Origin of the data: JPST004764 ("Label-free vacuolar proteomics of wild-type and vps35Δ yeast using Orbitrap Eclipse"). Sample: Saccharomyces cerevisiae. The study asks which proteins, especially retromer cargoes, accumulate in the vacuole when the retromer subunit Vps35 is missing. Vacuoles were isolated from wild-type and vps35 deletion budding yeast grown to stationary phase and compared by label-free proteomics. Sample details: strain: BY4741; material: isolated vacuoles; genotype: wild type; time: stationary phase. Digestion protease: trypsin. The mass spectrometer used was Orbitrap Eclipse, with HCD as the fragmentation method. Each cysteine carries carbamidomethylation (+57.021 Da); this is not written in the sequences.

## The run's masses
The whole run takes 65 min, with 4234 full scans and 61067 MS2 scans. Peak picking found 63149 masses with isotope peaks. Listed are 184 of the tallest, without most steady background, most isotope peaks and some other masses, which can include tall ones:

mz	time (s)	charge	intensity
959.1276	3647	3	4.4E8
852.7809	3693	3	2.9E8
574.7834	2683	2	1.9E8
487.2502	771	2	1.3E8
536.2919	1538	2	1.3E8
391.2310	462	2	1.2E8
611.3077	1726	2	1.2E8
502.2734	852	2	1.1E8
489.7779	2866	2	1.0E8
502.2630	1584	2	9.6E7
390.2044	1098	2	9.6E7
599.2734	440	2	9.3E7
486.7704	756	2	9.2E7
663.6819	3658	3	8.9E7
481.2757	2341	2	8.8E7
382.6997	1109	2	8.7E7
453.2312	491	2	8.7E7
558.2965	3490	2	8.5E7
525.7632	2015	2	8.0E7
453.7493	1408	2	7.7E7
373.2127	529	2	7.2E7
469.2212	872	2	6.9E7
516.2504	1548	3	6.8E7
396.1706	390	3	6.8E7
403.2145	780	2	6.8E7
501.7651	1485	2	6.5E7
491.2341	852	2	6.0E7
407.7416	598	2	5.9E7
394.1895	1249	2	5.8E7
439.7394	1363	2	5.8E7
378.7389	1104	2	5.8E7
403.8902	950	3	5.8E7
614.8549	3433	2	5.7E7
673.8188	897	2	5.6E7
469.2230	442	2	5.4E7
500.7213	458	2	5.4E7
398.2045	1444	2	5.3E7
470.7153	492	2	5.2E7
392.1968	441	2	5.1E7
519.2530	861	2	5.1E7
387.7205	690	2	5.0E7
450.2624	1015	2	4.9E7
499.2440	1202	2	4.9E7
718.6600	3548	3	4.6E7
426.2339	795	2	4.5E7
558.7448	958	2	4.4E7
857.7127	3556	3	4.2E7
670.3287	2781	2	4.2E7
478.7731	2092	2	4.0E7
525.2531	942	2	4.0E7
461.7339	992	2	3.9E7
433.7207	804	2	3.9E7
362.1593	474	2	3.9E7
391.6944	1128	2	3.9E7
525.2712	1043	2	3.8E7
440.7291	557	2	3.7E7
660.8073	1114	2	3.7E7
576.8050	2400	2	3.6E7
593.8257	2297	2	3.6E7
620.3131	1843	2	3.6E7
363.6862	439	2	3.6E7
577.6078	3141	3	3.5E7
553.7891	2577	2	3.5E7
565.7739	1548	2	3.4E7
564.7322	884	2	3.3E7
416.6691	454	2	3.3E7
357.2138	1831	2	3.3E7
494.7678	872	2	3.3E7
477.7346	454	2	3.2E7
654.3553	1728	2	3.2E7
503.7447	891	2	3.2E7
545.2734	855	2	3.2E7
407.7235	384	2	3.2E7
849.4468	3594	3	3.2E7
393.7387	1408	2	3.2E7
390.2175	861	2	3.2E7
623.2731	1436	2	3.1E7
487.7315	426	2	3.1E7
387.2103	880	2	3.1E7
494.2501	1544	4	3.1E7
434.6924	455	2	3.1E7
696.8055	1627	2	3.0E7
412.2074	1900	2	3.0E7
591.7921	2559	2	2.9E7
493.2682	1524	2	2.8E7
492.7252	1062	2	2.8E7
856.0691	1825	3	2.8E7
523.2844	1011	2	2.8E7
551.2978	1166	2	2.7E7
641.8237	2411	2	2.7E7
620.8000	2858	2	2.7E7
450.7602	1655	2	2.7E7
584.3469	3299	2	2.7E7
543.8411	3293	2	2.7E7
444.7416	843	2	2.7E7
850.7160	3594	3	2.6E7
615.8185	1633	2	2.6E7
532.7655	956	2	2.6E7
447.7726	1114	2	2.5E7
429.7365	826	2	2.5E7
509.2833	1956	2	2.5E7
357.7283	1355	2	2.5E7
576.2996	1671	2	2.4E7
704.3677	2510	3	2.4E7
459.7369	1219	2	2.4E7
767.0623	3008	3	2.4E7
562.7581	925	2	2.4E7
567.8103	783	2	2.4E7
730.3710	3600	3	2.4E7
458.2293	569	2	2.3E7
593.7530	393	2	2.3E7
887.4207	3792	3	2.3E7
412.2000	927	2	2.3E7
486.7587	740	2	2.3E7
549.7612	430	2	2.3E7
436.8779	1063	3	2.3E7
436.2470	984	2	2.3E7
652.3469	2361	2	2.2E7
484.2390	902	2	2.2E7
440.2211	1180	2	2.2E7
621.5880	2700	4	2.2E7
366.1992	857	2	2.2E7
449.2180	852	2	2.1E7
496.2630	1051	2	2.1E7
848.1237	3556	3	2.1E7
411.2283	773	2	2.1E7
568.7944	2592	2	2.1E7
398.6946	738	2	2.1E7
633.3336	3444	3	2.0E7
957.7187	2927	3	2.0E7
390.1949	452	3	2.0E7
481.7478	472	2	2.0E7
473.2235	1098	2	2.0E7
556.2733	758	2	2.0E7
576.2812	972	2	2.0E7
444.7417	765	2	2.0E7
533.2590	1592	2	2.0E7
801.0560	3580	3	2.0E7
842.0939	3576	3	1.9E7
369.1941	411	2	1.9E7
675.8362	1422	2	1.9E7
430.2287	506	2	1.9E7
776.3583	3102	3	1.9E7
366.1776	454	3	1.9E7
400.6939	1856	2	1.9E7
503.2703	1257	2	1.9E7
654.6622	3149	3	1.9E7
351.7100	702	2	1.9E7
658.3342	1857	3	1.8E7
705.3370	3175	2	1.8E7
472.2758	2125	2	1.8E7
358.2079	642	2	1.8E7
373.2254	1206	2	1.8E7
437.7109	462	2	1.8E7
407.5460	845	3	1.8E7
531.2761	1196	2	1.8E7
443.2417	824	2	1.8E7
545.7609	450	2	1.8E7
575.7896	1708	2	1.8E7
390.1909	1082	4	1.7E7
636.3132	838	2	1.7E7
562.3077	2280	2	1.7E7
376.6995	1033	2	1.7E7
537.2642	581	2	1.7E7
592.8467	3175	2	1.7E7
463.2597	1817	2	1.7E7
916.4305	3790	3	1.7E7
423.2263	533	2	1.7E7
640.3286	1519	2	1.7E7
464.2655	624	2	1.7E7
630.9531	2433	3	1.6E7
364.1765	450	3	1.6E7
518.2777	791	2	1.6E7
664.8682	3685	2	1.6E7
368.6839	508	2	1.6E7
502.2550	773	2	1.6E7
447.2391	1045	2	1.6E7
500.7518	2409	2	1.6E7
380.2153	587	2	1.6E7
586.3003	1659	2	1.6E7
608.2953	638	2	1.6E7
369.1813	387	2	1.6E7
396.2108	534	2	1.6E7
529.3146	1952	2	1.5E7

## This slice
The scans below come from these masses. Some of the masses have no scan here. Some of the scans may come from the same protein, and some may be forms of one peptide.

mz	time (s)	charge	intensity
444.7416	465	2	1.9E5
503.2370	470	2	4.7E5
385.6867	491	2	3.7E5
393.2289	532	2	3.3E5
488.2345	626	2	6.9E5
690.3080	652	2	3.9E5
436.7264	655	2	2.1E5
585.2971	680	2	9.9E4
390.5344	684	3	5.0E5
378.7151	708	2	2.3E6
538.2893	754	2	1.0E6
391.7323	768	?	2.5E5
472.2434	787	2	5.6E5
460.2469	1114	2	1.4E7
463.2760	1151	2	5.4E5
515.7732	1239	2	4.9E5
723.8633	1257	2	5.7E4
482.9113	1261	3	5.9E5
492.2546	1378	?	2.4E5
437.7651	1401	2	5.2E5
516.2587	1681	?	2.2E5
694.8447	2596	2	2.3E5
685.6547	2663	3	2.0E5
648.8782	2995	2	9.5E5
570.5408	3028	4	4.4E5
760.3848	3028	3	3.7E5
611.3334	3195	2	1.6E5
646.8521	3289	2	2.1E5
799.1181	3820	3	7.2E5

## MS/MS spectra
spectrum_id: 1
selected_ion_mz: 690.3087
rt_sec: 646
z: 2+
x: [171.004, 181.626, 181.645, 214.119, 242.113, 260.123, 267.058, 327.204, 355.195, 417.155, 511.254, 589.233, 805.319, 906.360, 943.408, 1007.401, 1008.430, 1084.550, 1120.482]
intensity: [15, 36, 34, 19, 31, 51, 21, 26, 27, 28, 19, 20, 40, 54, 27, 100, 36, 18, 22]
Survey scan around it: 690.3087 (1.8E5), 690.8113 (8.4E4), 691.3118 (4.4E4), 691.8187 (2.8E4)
Peptide matches: unidentified

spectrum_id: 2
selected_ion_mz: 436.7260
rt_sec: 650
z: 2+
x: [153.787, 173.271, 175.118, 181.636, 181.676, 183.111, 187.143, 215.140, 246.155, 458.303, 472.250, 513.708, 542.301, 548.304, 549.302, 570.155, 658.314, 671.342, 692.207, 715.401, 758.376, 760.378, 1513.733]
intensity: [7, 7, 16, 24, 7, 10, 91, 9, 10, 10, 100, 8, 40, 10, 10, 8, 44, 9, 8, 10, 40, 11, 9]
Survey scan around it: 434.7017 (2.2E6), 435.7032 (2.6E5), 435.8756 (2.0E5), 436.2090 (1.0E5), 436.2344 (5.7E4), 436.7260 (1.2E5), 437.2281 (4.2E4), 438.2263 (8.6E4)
Peptide matches:
  TIADPEAR, 0.98
From: Elongation factor 3A (YEF3, P16521) (or a close relative)
Fragment matches:
175.118	y1
246.155	y2
472.250	y4
658.314	y6
215.140	b2
187.143	a2

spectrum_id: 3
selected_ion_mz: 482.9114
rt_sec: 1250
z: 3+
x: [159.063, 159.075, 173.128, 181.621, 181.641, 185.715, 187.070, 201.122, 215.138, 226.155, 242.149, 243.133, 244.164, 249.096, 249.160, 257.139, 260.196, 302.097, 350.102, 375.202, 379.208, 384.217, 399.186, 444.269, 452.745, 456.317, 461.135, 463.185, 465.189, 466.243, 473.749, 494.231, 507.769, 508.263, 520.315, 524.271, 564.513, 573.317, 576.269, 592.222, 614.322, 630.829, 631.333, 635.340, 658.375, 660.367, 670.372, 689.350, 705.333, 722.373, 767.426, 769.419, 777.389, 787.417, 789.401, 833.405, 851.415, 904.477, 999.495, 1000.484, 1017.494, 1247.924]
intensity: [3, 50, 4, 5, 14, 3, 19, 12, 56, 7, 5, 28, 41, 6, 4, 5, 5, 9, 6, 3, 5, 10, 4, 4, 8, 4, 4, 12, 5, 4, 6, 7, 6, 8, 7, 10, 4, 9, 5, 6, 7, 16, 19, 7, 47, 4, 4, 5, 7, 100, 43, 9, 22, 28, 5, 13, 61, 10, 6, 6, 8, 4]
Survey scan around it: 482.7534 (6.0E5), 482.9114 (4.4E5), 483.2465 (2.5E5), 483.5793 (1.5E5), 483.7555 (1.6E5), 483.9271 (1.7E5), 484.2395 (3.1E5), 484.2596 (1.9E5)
Peptide matches:
  DADLQHPPETVPK, 0.99
From: Dolichol-phosphate mannosyltransferase (DPM1, P14020)
Fragment matches:
244.164	y2
573.317	y5
670.372	y6
767.426	y7
384.217	y7++
904.477	y8
452.745	y8++
630.829	y11++
187.070	b2
302.097	b3
226.155	y2-H2O
507.769	y9-H2O++
508.263	y9-NH3++
159.075	a2
379.208	LQH internal
494.231	DLQH internal
524.271	PPETV internal
631.333	y11++ isotope

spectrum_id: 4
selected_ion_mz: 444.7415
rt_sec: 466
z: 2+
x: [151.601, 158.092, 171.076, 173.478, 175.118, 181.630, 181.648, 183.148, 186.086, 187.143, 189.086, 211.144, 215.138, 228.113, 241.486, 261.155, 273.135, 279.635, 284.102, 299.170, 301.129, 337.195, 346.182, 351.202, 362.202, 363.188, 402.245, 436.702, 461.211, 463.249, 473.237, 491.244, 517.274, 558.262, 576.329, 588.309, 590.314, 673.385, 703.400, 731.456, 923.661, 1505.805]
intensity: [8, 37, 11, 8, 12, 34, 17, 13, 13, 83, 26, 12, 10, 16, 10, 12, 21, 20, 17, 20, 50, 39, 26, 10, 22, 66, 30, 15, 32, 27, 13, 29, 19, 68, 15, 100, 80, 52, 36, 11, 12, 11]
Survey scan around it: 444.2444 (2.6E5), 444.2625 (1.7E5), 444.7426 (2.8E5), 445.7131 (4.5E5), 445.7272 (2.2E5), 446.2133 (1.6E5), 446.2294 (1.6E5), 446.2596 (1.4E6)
Peptide matches:
  NAIVETNK, 0.99
From: Elongation factor 3A (YEF3, P16521)
Fragment matches:
261.155	y2
362.202	y3
491.244	y4
590.314	y5
703.400	y6
186.086	b2
299.170	b3
473.237	y4-H2O
158.092	a2

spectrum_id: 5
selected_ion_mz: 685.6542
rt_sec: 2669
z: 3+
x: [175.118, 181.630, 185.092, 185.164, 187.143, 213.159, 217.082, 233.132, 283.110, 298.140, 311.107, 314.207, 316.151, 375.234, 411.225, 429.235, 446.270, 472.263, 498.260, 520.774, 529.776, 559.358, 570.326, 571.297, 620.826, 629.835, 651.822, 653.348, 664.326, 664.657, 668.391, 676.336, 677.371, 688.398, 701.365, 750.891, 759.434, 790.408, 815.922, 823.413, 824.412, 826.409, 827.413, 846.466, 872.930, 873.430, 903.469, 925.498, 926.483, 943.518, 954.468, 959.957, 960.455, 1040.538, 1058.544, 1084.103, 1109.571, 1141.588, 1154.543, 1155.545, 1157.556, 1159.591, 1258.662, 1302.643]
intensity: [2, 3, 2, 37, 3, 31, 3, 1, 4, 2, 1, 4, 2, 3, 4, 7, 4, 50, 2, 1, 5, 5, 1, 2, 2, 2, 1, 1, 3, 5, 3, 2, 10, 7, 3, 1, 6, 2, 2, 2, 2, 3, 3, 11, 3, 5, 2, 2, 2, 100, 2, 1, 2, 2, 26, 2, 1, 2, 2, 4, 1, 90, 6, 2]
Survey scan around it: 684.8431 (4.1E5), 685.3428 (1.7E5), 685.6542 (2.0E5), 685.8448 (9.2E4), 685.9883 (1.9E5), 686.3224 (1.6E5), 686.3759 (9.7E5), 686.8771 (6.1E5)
Peptide matches:
  M[Oxidation]YDEVVFDHLHEITYK, 0.90
From: Mitochondrial-processing peptidase subunit beta (MAS1, P10507)
Fragment matches:
411.225	y3
653.348	y5
790.408	y6
1040.538	y8
520.774	y8++
1302.643	y10
651.822	y10++
701.365	y11++
750.891	y12++
872.930	y14++
954.468	y15++
311.107	b2
283.110	a2
664.326	p-CH4SO+++
664.657	p-CH4SO+++ isotope
873.430	y14++ isotope

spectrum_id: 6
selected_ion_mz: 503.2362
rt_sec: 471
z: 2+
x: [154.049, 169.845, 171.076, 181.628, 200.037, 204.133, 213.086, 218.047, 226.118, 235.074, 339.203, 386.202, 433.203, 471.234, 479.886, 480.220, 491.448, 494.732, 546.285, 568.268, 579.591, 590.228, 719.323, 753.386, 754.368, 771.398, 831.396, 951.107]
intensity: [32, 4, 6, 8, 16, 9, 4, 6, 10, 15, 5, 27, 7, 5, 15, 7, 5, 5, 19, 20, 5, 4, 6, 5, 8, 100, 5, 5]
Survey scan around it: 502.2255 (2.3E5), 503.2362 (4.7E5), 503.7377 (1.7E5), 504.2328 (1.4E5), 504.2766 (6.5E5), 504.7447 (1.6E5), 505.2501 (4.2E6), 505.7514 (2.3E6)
Peptide matches:
  SM[Oxidation]PQLNDGK, 0.99
From: Histone H1 (HHO1, P53551)
Fragment matches:
204.133	y2
433.203	y4
546.285	y5
771.398	y7
386.202	y7++
235.074	b2
753.386	y7-H2O
754.368	y7-NH3
171.076	b2-CH4SO
471.234	p-CH4SO++
226.118	PQ internal
339.203	PQL internal
568.268	PQLND internal

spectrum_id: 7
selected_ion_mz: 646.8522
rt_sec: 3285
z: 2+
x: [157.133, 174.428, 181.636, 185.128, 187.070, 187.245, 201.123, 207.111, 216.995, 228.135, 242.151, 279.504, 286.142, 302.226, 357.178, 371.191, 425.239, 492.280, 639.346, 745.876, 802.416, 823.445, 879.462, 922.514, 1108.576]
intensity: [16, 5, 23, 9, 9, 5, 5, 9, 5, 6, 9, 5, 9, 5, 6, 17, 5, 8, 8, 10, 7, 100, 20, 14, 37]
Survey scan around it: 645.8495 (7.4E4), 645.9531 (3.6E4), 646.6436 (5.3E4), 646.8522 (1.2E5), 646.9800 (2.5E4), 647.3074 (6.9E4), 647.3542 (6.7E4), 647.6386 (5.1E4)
Peptide matches:
  AIGEVPFTFGVR, 0.85
  other, 0.15
From: Dolichol-phosphate mannosyltransferase (DPM1, P14020)
Fragment matches:
823.445	y7
922.514	y8
1108.576	y10
185.128	b2
242.151	b3
371.191	b4
157.133	a2
187.070	GE internal
286.142	GEV internal

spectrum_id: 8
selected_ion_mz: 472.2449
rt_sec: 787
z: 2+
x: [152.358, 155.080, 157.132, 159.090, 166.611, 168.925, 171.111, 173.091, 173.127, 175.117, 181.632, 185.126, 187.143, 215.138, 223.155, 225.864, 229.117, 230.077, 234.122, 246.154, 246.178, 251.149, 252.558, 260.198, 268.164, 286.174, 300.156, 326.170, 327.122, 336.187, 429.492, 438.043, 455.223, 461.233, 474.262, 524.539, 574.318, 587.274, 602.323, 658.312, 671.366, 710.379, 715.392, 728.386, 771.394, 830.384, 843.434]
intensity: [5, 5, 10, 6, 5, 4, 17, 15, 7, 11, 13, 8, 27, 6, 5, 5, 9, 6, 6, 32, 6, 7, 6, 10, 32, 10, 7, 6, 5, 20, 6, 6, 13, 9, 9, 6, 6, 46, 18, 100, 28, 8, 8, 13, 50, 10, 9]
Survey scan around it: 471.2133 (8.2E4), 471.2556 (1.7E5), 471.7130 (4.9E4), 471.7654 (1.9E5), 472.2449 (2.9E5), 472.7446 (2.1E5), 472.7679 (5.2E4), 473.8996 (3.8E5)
Compared with scan 2, this peptide measures about 71.04 Da heavier. Shared peaks include that scan's y1, y2 and y6. Moved by the same mass: scan 2's b2 to 286.174 (b3 here).
Peptide matches:
  ATIADPEAR, 0.99
From: Elongation factor 3A (YEF3, P16521) (or a close relative)
Fragment matches:
175.117	y1
246.154	y2
587.274	y5
658.312	y6
771.394	y7
173.091	b2
286.174	b3
455.223	y4-NH3
155.080	b2-H2O
268.164	b3-H2O
157.132	IA-CO internal
185.126	IA internal
187.143	TI-CO internal
215.138	TI internal
300.156	IAD internal

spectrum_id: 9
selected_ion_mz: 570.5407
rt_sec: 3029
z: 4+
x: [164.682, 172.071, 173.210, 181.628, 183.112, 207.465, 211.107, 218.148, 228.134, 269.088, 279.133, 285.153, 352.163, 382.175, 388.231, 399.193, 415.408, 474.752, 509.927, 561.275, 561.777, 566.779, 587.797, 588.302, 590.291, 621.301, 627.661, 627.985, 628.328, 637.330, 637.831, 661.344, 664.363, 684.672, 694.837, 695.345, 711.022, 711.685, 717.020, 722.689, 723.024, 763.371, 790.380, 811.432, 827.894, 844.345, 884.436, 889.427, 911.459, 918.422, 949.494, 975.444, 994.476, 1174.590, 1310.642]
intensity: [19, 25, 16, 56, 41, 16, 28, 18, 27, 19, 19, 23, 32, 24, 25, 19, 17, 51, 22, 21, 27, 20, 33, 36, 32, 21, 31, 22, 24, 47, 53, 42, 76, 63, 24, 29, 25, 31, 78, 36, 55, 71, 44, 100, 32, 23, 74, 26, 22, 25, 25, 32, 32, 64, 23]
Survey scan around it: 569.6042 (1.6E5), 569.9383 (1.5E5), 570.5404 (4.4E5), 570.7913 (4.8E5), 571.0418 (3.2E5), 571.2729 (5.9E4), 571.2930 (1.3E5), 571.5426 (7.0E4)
Peptide matches:
  LNGNIIEHDVPEHFFGELAK, 0.99
From: Elongation factor 3A (YEF3, P16521)
Fragment matches:
218.148	y2
664.363	y6
811.432	y7
474.752	y8++
1174.590	y10
587.797	y10++
637.330	y11++
694.837	y12++
763.371	y13++
827.894	y14++
884.436	y15++
627.661	y16+++
684.672	y18+++
722.689	y19+++
228.134	b2
285.153	b3
399.193	b4
711.685	b19+++
628.328	y11-H2O++
211.107	b2-NH3
382.175	b4-NH3
172.071	NG internal
352.163	HDV internal
588.302	y10++ isotope
637.831	y11++ isotope
723.024	y19+++ isotope

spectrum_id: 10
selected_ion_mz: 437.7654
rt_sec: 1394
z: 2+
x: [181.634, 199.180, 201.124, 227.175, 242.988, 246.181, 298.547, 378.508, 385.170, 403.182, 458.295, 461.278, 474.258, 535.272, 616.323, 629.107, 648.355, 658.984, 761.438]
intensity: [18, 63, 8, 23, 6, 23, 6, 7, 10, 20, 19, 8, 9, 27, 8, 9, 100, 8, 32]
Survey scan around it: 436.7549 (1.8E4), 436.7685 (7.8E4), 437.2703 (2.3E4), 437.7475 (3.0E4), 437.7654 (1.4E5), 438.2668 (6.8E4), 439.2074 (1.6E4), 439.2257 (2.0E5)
Peptide matches:
  ILLSSDVK, 0.98
From: Target of rapamycin complex subunit LST8 (LST8, P41318)
Fragment matches:
246.181	y2
535.272	y5
648.355	y6
761.438	y7
227.175	b2
199.180	a2
201.124	LS internal
403.182	LSSD internal

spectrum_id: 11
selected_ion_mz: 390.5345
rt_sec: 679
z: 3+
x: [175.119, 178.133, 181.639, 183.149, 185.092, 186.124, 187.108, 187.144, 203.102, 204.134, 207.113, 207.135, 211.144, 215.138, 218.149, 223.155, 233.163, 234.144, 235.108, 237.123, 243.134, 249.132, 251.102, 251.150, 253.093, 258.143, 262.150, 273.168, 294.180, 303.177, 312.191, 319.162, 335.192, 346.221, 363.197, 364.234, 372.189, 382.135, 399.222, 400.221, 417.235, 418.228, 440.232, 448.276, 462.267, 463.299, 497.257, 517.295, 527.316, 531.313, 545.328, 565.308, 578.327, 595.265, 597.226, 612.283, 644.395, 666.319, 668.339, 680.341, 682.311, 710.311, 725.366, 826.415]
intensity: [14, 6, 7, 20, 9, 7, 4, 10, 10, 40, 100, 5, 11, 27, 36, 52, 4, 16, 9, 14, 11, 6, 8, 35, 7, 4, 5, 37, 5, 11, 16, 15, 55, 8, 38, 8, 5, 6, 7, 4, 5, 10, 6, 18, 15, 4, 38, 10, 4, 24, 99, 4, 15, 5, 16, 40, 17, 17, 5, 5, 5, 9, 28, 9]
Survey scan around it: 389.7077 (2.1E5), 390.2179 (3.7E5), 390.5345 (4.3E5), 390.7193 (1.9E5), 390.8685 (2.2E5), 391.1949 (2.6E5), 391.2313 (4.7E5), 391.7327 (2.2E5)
Peptide matches:
  LETTLDGHQR, 0.99
From: Target of rapamycin complex subunit LST8 (LST8, P41318)
Fragment matches:
175.119	y1
303.177	y2
440.232	y3
497.257	y4
249.132	y4++
612.283	y5
725.366	y6
826.415	y7
243.134	b2
215.138	a2
Looks chimeric with: HIIVDGK, charge 2, m/z 391.23; its peaks: y2 204.134, b2 251.150, y3 319.162, b3 364.234, y4 418.228, b4 463.299, y5 531.313, b5 578.327, y6 644.395

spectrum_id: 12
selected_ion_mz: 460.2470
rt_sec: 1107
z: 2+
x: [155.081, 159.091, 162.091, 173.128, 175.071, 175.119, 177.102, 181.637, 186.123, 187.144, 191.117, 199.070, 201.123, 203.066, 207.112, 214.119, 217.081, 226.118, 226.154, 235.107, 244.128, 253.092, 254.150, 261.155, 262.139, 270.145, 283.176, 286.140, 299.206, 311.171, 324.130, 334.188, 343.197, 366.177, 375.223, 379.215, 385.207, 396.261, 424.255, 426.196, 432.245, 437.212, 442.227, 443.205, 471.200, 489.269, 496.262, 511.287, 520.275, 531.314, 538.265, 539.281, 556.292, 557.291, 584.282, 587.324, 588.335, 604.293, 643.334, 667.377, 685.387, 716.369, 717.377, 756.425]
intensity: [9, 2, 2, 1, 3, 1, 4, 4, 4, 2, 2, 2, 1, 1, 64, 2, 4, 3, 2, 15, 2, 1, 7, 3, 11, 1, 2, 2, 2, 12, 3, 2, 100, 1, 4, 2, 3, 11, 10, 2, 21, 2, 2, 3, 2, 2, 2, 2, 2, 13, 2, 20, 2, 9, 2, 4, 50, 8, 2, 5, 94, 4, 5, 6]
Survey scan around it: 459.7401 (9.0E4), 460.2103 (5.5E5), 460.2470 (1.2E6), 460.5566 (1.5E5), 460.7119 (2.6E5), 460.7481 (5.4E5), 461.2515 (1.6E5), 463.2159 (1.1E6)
Peptide matches:
  YAPGVGIDK, 0.99
From: Dolichol-phosphate mannosyltransferase (DPM1, P14020)
Fragment matches:
262.139	y2
375.223	y3
432.245	y4
531.314	y5
588.335	y6
685.387	y7
343.197	y7++
756.425	y8
235.107	b2
244.128	y2-H2O
667.377	y7-H2O
334.188	y7-H2O++
207.112	a2
155.081	PG internal
214.119	GVG internal
226.118	APG internal
254.150	PGV internal
286.140	GID internal
311.171	PGVG internal
385.207	VGID internal
424.255	PGVGI internal
539.281	PGVGID internal

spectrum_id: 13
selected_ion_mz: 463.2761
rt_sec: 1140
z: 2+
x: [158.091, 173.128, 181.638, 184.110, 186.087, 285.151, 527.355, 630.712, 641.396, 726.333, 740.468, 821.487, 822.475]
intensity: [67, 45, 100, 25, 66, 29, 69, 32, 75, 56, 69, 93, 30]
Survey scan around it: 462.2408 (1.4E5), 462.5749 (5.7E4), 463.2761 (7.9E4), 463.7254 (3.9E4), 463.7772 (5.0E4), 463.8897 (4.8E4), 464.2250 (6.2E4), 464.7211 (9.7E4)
Peptide matches:
  NAVNPVAIK, 0.85
  other, 0.15
From: Elongation factor 3A (YEF3, P16521)
Fragment matches:
527.355	y5
641.396	y6
740.468	y7
186.087	b2
285.151	b3
158.091	a2

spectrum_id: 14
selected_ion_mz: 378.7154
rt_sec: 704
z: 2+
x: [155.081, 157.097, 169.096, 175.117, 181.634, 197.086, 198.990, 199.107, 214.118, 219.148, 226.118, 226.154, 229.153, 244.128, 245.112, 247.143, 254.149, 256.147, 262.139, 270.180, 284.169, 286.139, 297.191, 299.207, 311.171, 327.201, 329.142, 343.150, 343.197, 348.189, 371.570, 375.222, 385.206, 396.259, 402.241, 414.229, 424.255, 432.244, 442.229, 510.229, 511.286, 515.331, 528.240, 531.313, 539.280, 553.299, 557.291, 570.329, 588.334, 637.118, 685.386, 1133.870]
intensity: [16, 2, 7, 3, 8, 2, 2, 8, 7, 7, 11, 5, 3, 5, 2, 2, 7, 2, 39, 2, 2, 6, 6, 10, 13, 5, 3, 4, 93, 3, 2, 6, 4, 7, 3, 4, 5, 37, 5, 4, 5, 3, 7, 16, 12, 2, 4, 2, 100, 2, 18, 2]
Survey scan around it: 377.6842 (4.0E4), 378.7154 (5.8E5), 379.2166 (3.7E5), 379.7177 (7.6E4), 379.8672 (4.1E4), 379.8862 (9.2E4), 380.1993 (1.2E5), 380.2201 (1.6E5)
Compared with scan 12, the neutral mass is about 163.06 Da lighter. Recurring here: scan 12's y2, y3, y4, y5, y6, y7 and y7++.
Peptide matches:
  APGVGIDK, 0.99
From: Dolichol-phosphate mannosyltransferase (DPM1, P14020)
Fragment matches:
262.139	y2
375.222	y3
432.244	y4
531.313	y5
588.334	y6
685.386	y7
343.197	y7++
169.096	b2
226.118	b3
244.128	y2-H2O
245.112	y2-NH3
414.229	y4-H2O
155.081	PG internal
157.097	GV internal
214.118	GVG internal
254.149	PGV internal
270.180	VGI internal
286.139	GID internal
311.171	PGVG internal
327.201	GVGI internal
385.206	VGID internal
424.255	PGVGI internal
539.280	PGVGID internal

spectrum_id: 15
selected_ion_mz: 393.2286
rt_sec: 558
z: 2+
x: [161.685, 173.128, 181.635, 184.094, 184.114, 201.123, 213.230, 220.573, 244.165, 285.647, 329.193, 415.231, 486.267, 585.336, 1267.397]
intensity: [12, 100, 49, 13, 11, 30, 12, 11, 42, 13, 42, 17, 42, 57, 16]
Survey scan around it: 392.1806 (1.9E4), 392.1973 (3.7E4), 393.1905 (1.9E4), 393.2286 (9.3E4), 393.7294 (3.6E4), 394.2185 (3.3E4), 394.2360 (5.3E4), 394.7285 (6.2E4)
Peptide matches:
  SLVAGNPK, 0.99
From: Fimbrin (SAC6, P32599)
Fragment matches:
244.165	y2
415.231	y4
486.267	y5
585.336	y6
201.123	b2
173.128	a2

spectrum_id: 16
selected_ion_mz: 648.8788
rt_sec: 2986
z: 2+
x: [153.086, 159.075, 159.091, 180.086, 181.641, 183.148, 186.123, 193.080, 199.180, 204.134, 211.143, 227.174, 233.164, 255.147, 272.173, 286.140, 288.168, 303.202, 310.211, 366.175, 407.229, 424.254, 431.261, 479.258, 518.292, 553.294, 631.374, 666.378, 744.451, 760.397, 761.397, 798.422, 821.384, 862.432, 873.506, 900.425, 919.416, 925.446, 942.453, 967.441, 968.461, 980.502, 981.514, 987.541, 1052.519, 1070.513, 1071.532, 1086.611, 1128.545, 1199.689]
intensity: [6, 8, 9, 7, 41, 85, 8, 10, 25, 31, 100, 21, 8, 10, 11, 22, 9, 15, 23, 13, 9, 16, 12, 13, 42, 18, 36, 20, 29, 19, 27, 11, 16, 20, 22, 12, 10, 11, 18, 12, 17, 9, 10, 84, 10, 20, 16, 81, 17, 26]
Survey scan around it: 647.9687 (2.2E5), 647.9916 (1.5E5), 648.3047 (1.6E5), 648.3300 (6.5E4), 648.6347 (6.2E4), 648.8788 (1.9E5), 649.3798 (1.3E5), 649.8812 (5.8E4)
Peptide matches:
  PLVNELISQVGK, 0.99
From: Pyrroline-5-carboxylate reductase (PRO3, P32263)
Fragment matches:
204.134	y2
303.202	y3
431.261	y4
518.292	y5
631.374	y6
744.451	y7
873.506	y8
987.541	y9
1086.611	y10
1199.689	y11
211.143	b2
310.211	b3
424.254	b4
553.294	b5
666.378	b6
186.123	y2-H2O
407.229	b4-NH3
183.148	a2
199.180	LI-CO internal
227.174	LI internal

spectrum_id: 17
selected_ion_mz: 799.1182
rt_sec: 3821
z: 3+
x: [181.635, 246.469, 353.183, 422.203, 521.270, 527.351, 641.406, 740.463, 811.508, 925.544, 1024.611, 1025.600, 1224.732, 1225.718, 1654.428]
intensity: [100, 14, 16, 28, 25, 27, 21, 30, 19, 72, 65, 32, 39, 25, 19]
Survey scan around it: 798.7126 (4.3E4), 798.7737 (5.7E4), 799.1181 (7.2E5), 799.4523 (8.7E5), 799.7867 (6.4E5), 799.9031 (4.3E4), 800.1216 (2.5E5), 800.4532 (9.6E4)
Against scan 13, this peptide measures about 1469.80 Da heavier. Shared peaks include scan 13's y5, y6 and y7.
Peptide matches:
  EIQSVASETLISIVNAVNPVAIK, 0.90
From: Elongation factor 3A (YEF3, P16521)
Fragment matches:
527.351	y5
641.406	y6
740.463	y7
811.508	y8
925.544	y9
1024.611	y10
1224.732	y12
353.183	b3-H2O

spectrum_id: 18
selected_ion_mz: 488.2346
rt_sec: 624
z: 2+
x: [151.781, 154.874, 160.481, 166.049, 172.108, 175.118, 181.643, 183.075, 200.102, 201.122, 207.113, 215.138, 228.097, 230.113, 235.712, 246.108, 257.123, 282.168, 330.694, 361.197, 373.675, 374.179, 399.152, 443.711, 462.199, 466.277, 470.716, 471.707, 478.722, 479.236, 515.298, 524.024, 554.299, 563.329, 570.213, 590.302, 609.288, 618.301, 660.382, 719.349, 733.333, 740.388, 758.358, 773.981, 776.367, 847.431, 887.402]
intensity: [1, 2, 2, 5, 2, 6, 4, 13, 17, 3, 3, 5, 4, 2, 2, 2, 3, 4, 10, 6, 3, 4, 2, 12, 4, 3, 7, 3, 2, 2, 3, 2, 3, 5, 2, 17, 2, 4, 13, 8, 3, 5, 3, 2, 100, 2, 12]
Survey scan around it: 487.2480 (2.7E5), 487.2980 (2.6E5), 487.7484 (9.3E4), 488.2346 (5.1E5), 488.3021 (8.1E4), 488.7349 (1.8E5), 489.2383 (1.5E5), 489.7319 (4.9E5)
Peptide matches:
  AQGETQWR, 0.99
From: 2-isopropylmalate synthase (LEU4, P06208)
Fragment matches:
175.118	y1
361.197	y2
590.302	y4
719.349	y5
776.367	y6
200.102	b2
257.123	b3
758.358	y6-H2O
887.402	y7-NH3
443.711	y7-H2O++
183.075	b2-NH3
172.108	a2
230.113	TQ internal

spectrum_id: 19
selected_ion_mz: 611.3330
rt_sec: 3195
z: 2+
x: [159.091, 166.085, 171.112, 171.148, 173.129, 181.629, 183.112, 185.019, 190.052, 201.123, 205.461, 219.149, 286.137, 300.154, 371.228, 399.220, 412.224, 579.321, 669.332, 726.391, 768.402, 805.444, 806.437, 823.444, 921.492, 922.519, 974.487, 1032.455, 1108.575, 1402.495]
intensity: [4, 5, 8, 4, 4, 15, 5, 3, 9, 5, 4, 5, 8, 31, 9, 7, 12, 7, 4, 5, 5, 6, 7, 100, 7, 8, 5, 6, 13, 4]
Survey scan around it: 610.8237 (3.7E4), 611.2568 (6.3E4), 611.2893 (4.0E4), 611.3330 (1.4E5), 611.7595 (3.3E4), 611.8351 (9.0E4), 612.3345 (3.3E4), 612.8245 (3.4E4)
Compared with scan 7, the neutral mass is about 71.04 Da lighter. The peaks in common include that scan's y7, y8 and y10. Moved by the same mass: scan 7's b3 to 171.112 (b2 here), b4 to 300.154 (b3 here).
Peptide matches:
  IGEVPFTFGVR, 0.99
From: Dolichol-phosphate mannosyltransferase (DPM1, P14020)
Fragment matches:
579.321	y5
726.391	y6
823.444	y7
412.224	y7++
922.519	y8
1108.575	y10
171.112	b2
300.154	b3
399.220	b4
805.444	y7-H2O
371.228	a4
286.137	GEV internal

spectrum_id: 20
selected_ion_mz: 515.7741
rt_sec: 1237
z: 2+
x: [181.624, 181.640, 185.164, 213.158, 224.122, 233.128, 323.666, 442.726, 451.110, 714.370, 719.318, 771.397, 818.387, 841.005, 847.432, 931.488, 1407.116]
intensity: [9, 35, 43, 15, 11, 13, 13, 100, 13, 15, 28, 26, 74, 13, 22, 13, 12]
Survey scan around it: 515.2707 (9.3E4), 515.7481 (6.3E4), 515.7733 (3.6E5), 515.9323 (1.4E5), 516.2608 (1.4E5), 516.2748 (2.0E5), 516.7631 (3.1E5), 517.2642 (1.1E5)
Peptide matches:
  VIVNDDLDK, 0.85
  other, 0.15
From: Guanylate kinase (GUK1, P15454)
Fragment matches:
719.318	y6
818.387	y7
931.488	y8
213.158	b2
185.164	a2

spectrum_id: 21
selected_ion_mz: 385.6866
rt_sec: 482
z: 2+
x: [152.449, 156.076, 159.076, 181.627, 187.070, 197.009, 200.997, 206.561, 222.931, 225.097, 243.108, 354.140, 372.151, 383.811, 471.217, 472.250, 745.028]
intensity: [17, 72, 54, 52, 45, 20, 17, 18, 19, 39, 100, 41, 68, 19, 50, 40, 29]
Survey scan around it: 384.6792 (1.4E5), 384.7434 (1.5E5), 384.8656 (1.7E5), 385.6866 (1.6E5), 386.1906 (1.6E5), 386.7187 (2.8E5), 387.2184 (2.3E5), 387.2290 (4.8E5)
Peptide matches:
  GELVESH, 0.99
From: Elongation factor 3A (YEF3, P16521)
Fragment matches:
156.076	y1
243.108	y2
372.151	y3
471.217	y4
187.070	b2
225.097	y2-H2O
354.140	y3-H2O
159.076	a2

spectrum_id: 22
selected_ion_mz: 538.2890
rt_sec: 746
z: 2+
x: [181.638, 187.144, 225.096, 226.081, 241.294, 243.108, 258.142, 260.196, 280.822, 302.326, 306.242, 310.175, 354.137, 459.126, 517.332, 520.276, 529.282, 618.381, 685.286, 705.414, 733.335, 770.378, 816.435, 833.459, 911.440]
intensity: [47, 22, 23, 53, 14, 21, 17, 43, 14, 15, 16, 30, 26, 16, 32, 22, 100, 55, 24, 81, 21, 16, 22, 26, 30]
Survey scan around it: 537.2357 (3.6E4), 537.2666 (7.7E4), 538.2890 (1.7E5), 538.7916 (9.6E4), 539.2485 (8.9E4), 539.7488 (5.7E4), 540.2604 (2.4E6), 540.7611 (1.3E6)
Peptide matches:
  QNQSTSGILK, 0.99
From: ER-derived vesicles protein ERV29 (ERV29, P53337)
Fragment matches:
260.196	y2
517.332	y5
618.381	y6
705.414	y7
243.108	b2
816.435	y8-NH3
225.096	b2-H2O
226.081	b2-NH3
354.137	b3-NH3
685.286	b7-H2O
529.282	p-H2O++
258.142	SGI internal

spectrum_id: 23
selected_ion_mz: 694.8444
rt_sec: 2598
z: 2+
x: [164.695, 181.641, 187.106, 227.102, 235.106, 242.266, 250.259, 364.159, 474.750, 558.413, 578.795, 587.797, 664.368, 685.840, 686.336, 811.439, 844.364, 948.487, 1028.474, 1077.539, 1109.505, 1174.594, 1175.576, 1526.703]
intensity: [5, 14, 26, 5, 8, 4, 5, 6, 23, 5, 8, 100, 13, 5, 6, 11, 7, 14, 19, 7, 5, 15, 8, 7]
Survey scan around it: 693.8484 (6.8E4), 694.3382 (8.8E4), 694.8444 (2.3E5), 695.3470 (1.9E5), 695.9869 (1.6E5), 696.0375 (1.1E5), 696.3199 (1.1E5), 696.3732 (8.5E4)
Compared with scan 9, the neutral mass is about 890.46 Da lighter. Recurring here: scan 9's y6, y7, y8++, y10 and y10++.
Peptide matches:
  DVPEHFFGELAK, 0.90
From: Elongation factor 3A (YEF3, P16521)
Fragment matches:
664.368	y6
811.439	y7
948.487	y8
474.750	y8++
1077.539	y9
1174.594	y10
587.797	y10++
578.795	y10-H2O++
187.106	a2
685.840	p-H2O++
686.336	p-NH3++
227.102	PE internal

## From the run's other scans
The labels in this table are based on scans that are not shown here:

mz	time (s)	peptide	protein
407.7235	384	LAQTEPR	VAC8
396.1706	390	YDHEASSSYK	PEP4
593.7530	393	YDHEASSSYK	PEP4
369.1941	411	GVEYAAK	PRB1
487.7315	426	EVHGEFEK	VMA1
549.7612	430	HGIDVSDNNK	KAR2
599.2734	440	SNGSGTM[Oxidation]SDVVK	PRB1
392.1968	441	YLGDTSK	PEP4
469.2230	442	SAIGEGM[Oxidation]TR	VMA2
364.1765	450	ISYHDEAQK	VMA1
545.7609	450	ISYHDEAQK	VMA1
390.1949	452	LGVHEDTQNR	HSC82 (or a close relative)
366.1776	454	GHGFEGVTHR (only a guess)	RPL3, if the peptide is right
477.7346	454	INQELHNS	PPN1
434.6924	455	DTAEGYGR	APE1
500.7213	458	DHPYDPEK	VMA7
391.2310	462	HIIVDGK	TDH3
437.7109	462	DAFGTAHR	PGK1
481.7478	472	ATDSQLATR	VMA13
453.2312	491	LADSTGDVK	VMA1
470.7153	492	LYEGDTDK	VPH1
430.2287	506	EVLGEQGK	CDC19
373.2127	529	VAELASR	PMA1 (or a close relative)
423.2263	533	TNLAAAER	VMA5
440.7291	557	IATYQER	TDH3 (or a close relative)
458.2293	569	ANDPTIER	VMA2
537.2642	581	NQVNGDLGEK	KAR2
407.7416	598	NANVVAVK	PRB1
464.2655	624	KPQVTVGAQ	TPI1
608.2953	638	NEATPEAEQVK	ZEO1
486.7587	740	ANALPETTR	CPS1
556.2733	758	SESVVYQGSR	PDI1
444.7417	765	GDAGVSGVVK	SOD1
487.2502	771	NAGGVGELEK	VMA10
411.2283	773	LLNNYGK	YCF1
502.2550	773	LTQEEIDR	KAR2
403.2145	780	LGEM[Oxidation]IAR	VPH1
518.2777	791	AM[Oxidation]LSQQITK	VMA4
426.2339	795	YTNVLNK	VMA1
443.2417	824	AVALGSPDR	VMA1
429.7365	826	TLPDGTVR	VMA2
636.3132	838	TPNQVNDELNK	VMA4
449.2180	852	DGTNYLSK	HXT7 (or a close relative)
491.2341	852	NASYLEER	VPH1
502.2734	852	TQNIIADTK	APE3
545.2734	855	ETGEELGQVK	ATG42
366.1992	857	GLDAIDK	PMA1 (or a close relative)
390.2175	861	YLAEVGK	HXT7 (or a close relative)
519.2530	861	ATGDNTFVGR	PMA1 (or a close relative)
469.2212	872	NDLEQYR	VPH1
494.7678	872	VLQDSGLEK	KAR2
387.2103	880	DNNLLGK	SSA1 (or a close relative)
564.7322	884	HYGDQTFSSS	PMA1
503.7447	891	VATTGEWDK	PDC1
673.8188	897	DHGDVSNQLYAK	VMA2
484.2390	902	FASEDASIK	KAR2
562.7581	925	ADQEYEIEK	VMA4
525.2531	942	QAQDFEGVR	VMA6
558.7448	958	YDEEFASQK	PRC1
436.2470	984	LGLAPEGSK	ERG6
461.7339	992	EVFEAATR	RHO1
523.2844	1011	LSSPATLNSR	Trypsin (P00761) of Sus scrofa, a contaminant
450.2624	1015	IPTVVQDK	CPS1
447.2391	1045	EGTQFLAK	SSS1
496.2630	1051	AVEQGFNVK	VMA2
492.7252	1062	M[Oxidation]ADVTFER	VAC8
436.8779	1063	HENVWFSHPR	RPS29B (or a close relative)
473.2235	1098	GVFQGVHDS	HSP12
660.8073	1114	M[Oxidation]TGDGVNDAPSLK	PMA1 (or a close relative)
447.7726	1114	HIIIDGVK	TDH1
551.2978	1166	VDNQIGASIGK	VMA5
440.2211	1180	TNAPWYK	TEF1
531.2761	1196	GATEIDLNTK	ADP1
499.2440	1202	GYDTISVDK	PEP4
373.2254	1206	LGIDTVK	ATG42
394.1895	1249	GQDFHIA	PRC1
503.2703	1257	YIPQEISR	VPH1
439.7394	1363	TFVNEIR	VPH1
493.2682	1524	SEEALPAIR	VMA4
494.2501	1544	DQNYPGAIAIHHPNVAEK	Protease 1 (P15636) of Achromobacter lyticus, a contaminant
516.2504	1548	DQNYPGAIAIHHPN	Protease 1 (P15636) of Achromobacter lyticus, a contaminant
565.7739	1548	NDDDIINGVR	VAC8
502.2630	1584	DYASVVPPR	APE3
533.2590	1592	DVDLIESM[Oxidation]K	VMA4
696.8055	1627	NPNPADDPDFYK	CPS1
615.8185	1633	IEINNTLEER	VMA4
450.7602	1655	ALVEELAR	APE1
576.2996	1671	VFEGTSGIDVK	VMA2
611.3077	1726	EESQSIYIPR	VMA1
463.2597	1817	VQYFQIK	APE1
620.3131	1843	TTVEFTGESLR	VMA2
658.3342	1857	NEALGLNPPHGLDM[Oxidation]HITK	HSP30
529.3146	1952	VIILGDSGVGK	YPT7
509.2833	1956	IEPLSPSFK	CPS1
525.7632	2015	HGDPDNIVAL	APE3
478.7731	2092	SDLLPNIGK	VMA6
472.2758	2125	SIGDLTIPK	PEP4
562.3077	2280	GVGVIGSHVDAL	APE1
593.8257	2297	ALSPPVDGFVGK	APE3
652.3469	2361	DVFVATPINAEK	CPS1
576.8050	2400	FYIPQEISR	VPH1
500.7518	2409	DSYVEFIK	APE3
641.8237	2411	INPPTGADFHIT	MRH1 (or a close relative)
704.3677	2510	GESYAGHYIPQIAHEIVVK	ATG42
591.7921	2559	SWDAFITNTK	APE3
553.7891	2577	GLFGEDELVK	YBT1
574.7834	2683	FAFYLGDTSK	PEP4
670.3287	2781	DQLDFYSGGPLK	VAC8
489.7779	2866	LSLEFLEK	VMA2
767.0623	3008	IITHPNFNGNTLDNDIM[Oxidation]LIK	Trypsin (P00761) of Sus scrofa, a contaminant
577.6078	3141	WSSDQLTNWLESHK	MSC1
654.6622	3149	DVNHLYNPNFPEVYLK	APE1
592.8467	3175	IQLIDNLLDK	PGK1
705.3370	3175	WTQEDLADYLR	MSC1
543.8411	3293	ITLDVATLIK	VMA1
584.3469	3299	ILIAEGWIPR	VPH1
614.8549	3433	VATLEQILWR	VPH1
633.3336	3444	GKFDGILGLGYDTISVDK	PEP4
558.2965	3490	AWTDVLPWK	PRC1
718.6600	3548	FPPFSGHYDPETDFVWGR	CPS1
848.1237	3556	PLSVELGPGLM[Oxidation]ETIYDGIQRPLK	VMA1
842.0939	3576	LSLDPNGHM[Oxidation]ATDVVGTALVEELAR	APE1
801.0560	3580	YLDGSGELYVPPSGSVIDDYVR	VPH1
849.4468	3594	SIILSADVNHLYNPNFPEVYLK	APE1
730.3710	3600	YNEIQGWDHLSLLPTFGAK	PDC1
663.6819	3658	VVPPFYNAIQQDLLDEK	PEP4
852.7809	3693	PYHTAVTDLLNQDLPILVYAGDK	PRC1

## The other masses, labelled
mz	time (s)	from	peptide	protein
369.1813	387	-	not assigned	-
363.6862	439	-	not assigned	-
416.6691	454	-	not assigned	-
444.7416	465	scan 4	NAIVETNK	YEF3
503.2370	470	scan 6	SM[Oxidation]PQLNDGK	HHO1
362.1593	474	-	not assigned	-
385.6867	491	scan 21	GELVESH	YEF3
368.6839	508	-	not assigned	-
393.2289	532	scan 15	SLVAGNPK	SAC6
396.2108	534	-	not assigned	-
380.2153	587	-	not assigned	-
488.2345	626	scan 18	AQGETQWR	LEU4
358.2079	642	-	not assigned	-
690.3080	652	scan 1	not assigned	-
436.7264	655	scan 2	TIADPEAR	YEF3 (or a close relative)
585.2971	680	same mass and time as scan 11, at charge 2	LETTLDGHQR	LST8
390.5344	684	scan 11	LETTLDGHQR	LST8
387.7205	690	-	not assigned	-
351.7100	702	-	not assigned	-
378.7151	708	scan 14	APGVGIDK	DPM1
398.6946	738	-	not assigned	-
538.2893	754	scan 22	QNQSTSGILK	ERV29
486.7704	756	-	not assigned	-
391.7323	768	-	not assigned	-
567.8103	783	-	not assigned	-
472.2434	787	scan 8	ATIADPEAR	YEF3 (or a close relative)
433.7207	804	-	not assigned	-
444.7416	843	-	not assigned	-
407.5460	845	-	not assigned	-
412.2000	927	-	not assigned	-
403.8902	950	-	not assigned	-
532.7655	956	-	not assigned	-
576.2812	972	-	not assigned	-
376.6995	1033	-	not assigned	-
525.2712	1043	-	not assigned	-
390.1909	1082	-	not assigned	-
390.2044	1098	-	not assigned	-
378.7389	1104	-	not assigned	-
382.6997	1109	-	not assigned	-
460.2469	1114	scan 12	YAPGVGIDK	DPM1
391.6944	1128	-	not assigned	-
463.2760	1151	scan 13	NAVNPVAIK	YEF3
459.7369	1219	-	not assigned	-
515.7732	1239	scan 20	VIVNDDLDK	GUK1
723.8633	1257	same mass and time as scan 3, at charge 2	DADLQHPPETVPK	DPM1
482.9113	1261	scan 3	DADLQHPPETVPK	DPM1
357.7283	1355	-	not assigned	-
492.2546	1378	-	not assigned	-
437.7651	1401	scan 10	ILLSSDVK	LST8
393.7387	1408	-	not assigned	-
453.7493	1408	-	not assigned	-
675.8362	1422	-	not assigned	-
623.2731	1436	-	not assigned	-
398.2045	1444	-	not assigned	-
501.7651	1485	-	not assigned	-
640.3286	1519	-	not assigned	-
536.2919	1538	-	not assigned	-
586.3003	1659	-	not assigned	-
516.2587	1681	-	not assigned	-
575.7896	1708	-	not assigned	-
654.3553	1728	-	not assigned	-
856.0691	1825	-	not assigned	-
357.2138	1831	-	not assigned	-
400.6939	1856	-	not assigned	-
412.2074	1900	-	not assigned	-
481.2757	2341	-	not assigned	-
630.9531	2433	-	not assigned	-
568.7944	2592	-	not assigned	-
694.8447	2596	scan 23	DVPEHFFGELAK	YEF3
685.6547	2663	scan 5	M[Oxidation]YDEVVFDHLHEITYK	MAS1
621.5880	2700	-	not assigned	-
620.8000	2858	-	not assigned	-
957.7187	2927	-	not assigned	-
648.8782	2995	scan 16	PLVNELISQVGK	PRO3
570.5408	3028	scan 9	LNGNIIEHDVPEHFFGELAK	YEF3
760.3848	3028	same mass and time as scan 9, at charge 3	LNGNIIEHDVPEHFFGELAK	YEF3
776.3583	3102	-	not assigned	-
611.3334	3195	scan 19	IGEVPFTFGVR	DPM1
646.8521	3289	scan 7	AIGEVPFTFGVR	DPM1
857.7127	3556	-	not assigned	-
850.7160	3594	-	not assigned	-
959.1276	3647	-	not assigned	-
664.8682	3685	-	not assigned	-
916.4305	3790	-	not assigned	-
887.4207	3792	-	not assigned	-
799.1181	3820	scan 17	EIQSVASETLISIVNAVNPVAIK	YEF3

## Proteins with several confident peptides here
- Scans 2, 4, 8, 9, 13, 17, 21 and 23: 8 peptides of Elongation factor 3A (YEF3, P16521). These scans cover residues 37-56, 105-127, 135-142, 299-307 and 843-849 of its 1044 residues. 2 of the peptides could also come from a close relative.
- Scans 3, 7, 12, 14 and 19: 5 peptides of Dolichol-phosphate mannosyltransferase (DPM1, P14020). These scans cover residues 95-107, 123-131 and 201-212 of its 267 residues.
- Scans 10 and 11: 2 peptides of Target of rapamycin complex subunit LST8 (LST8, P41318). These scans cover residues 213-220 and 242-251 of its 303 residues.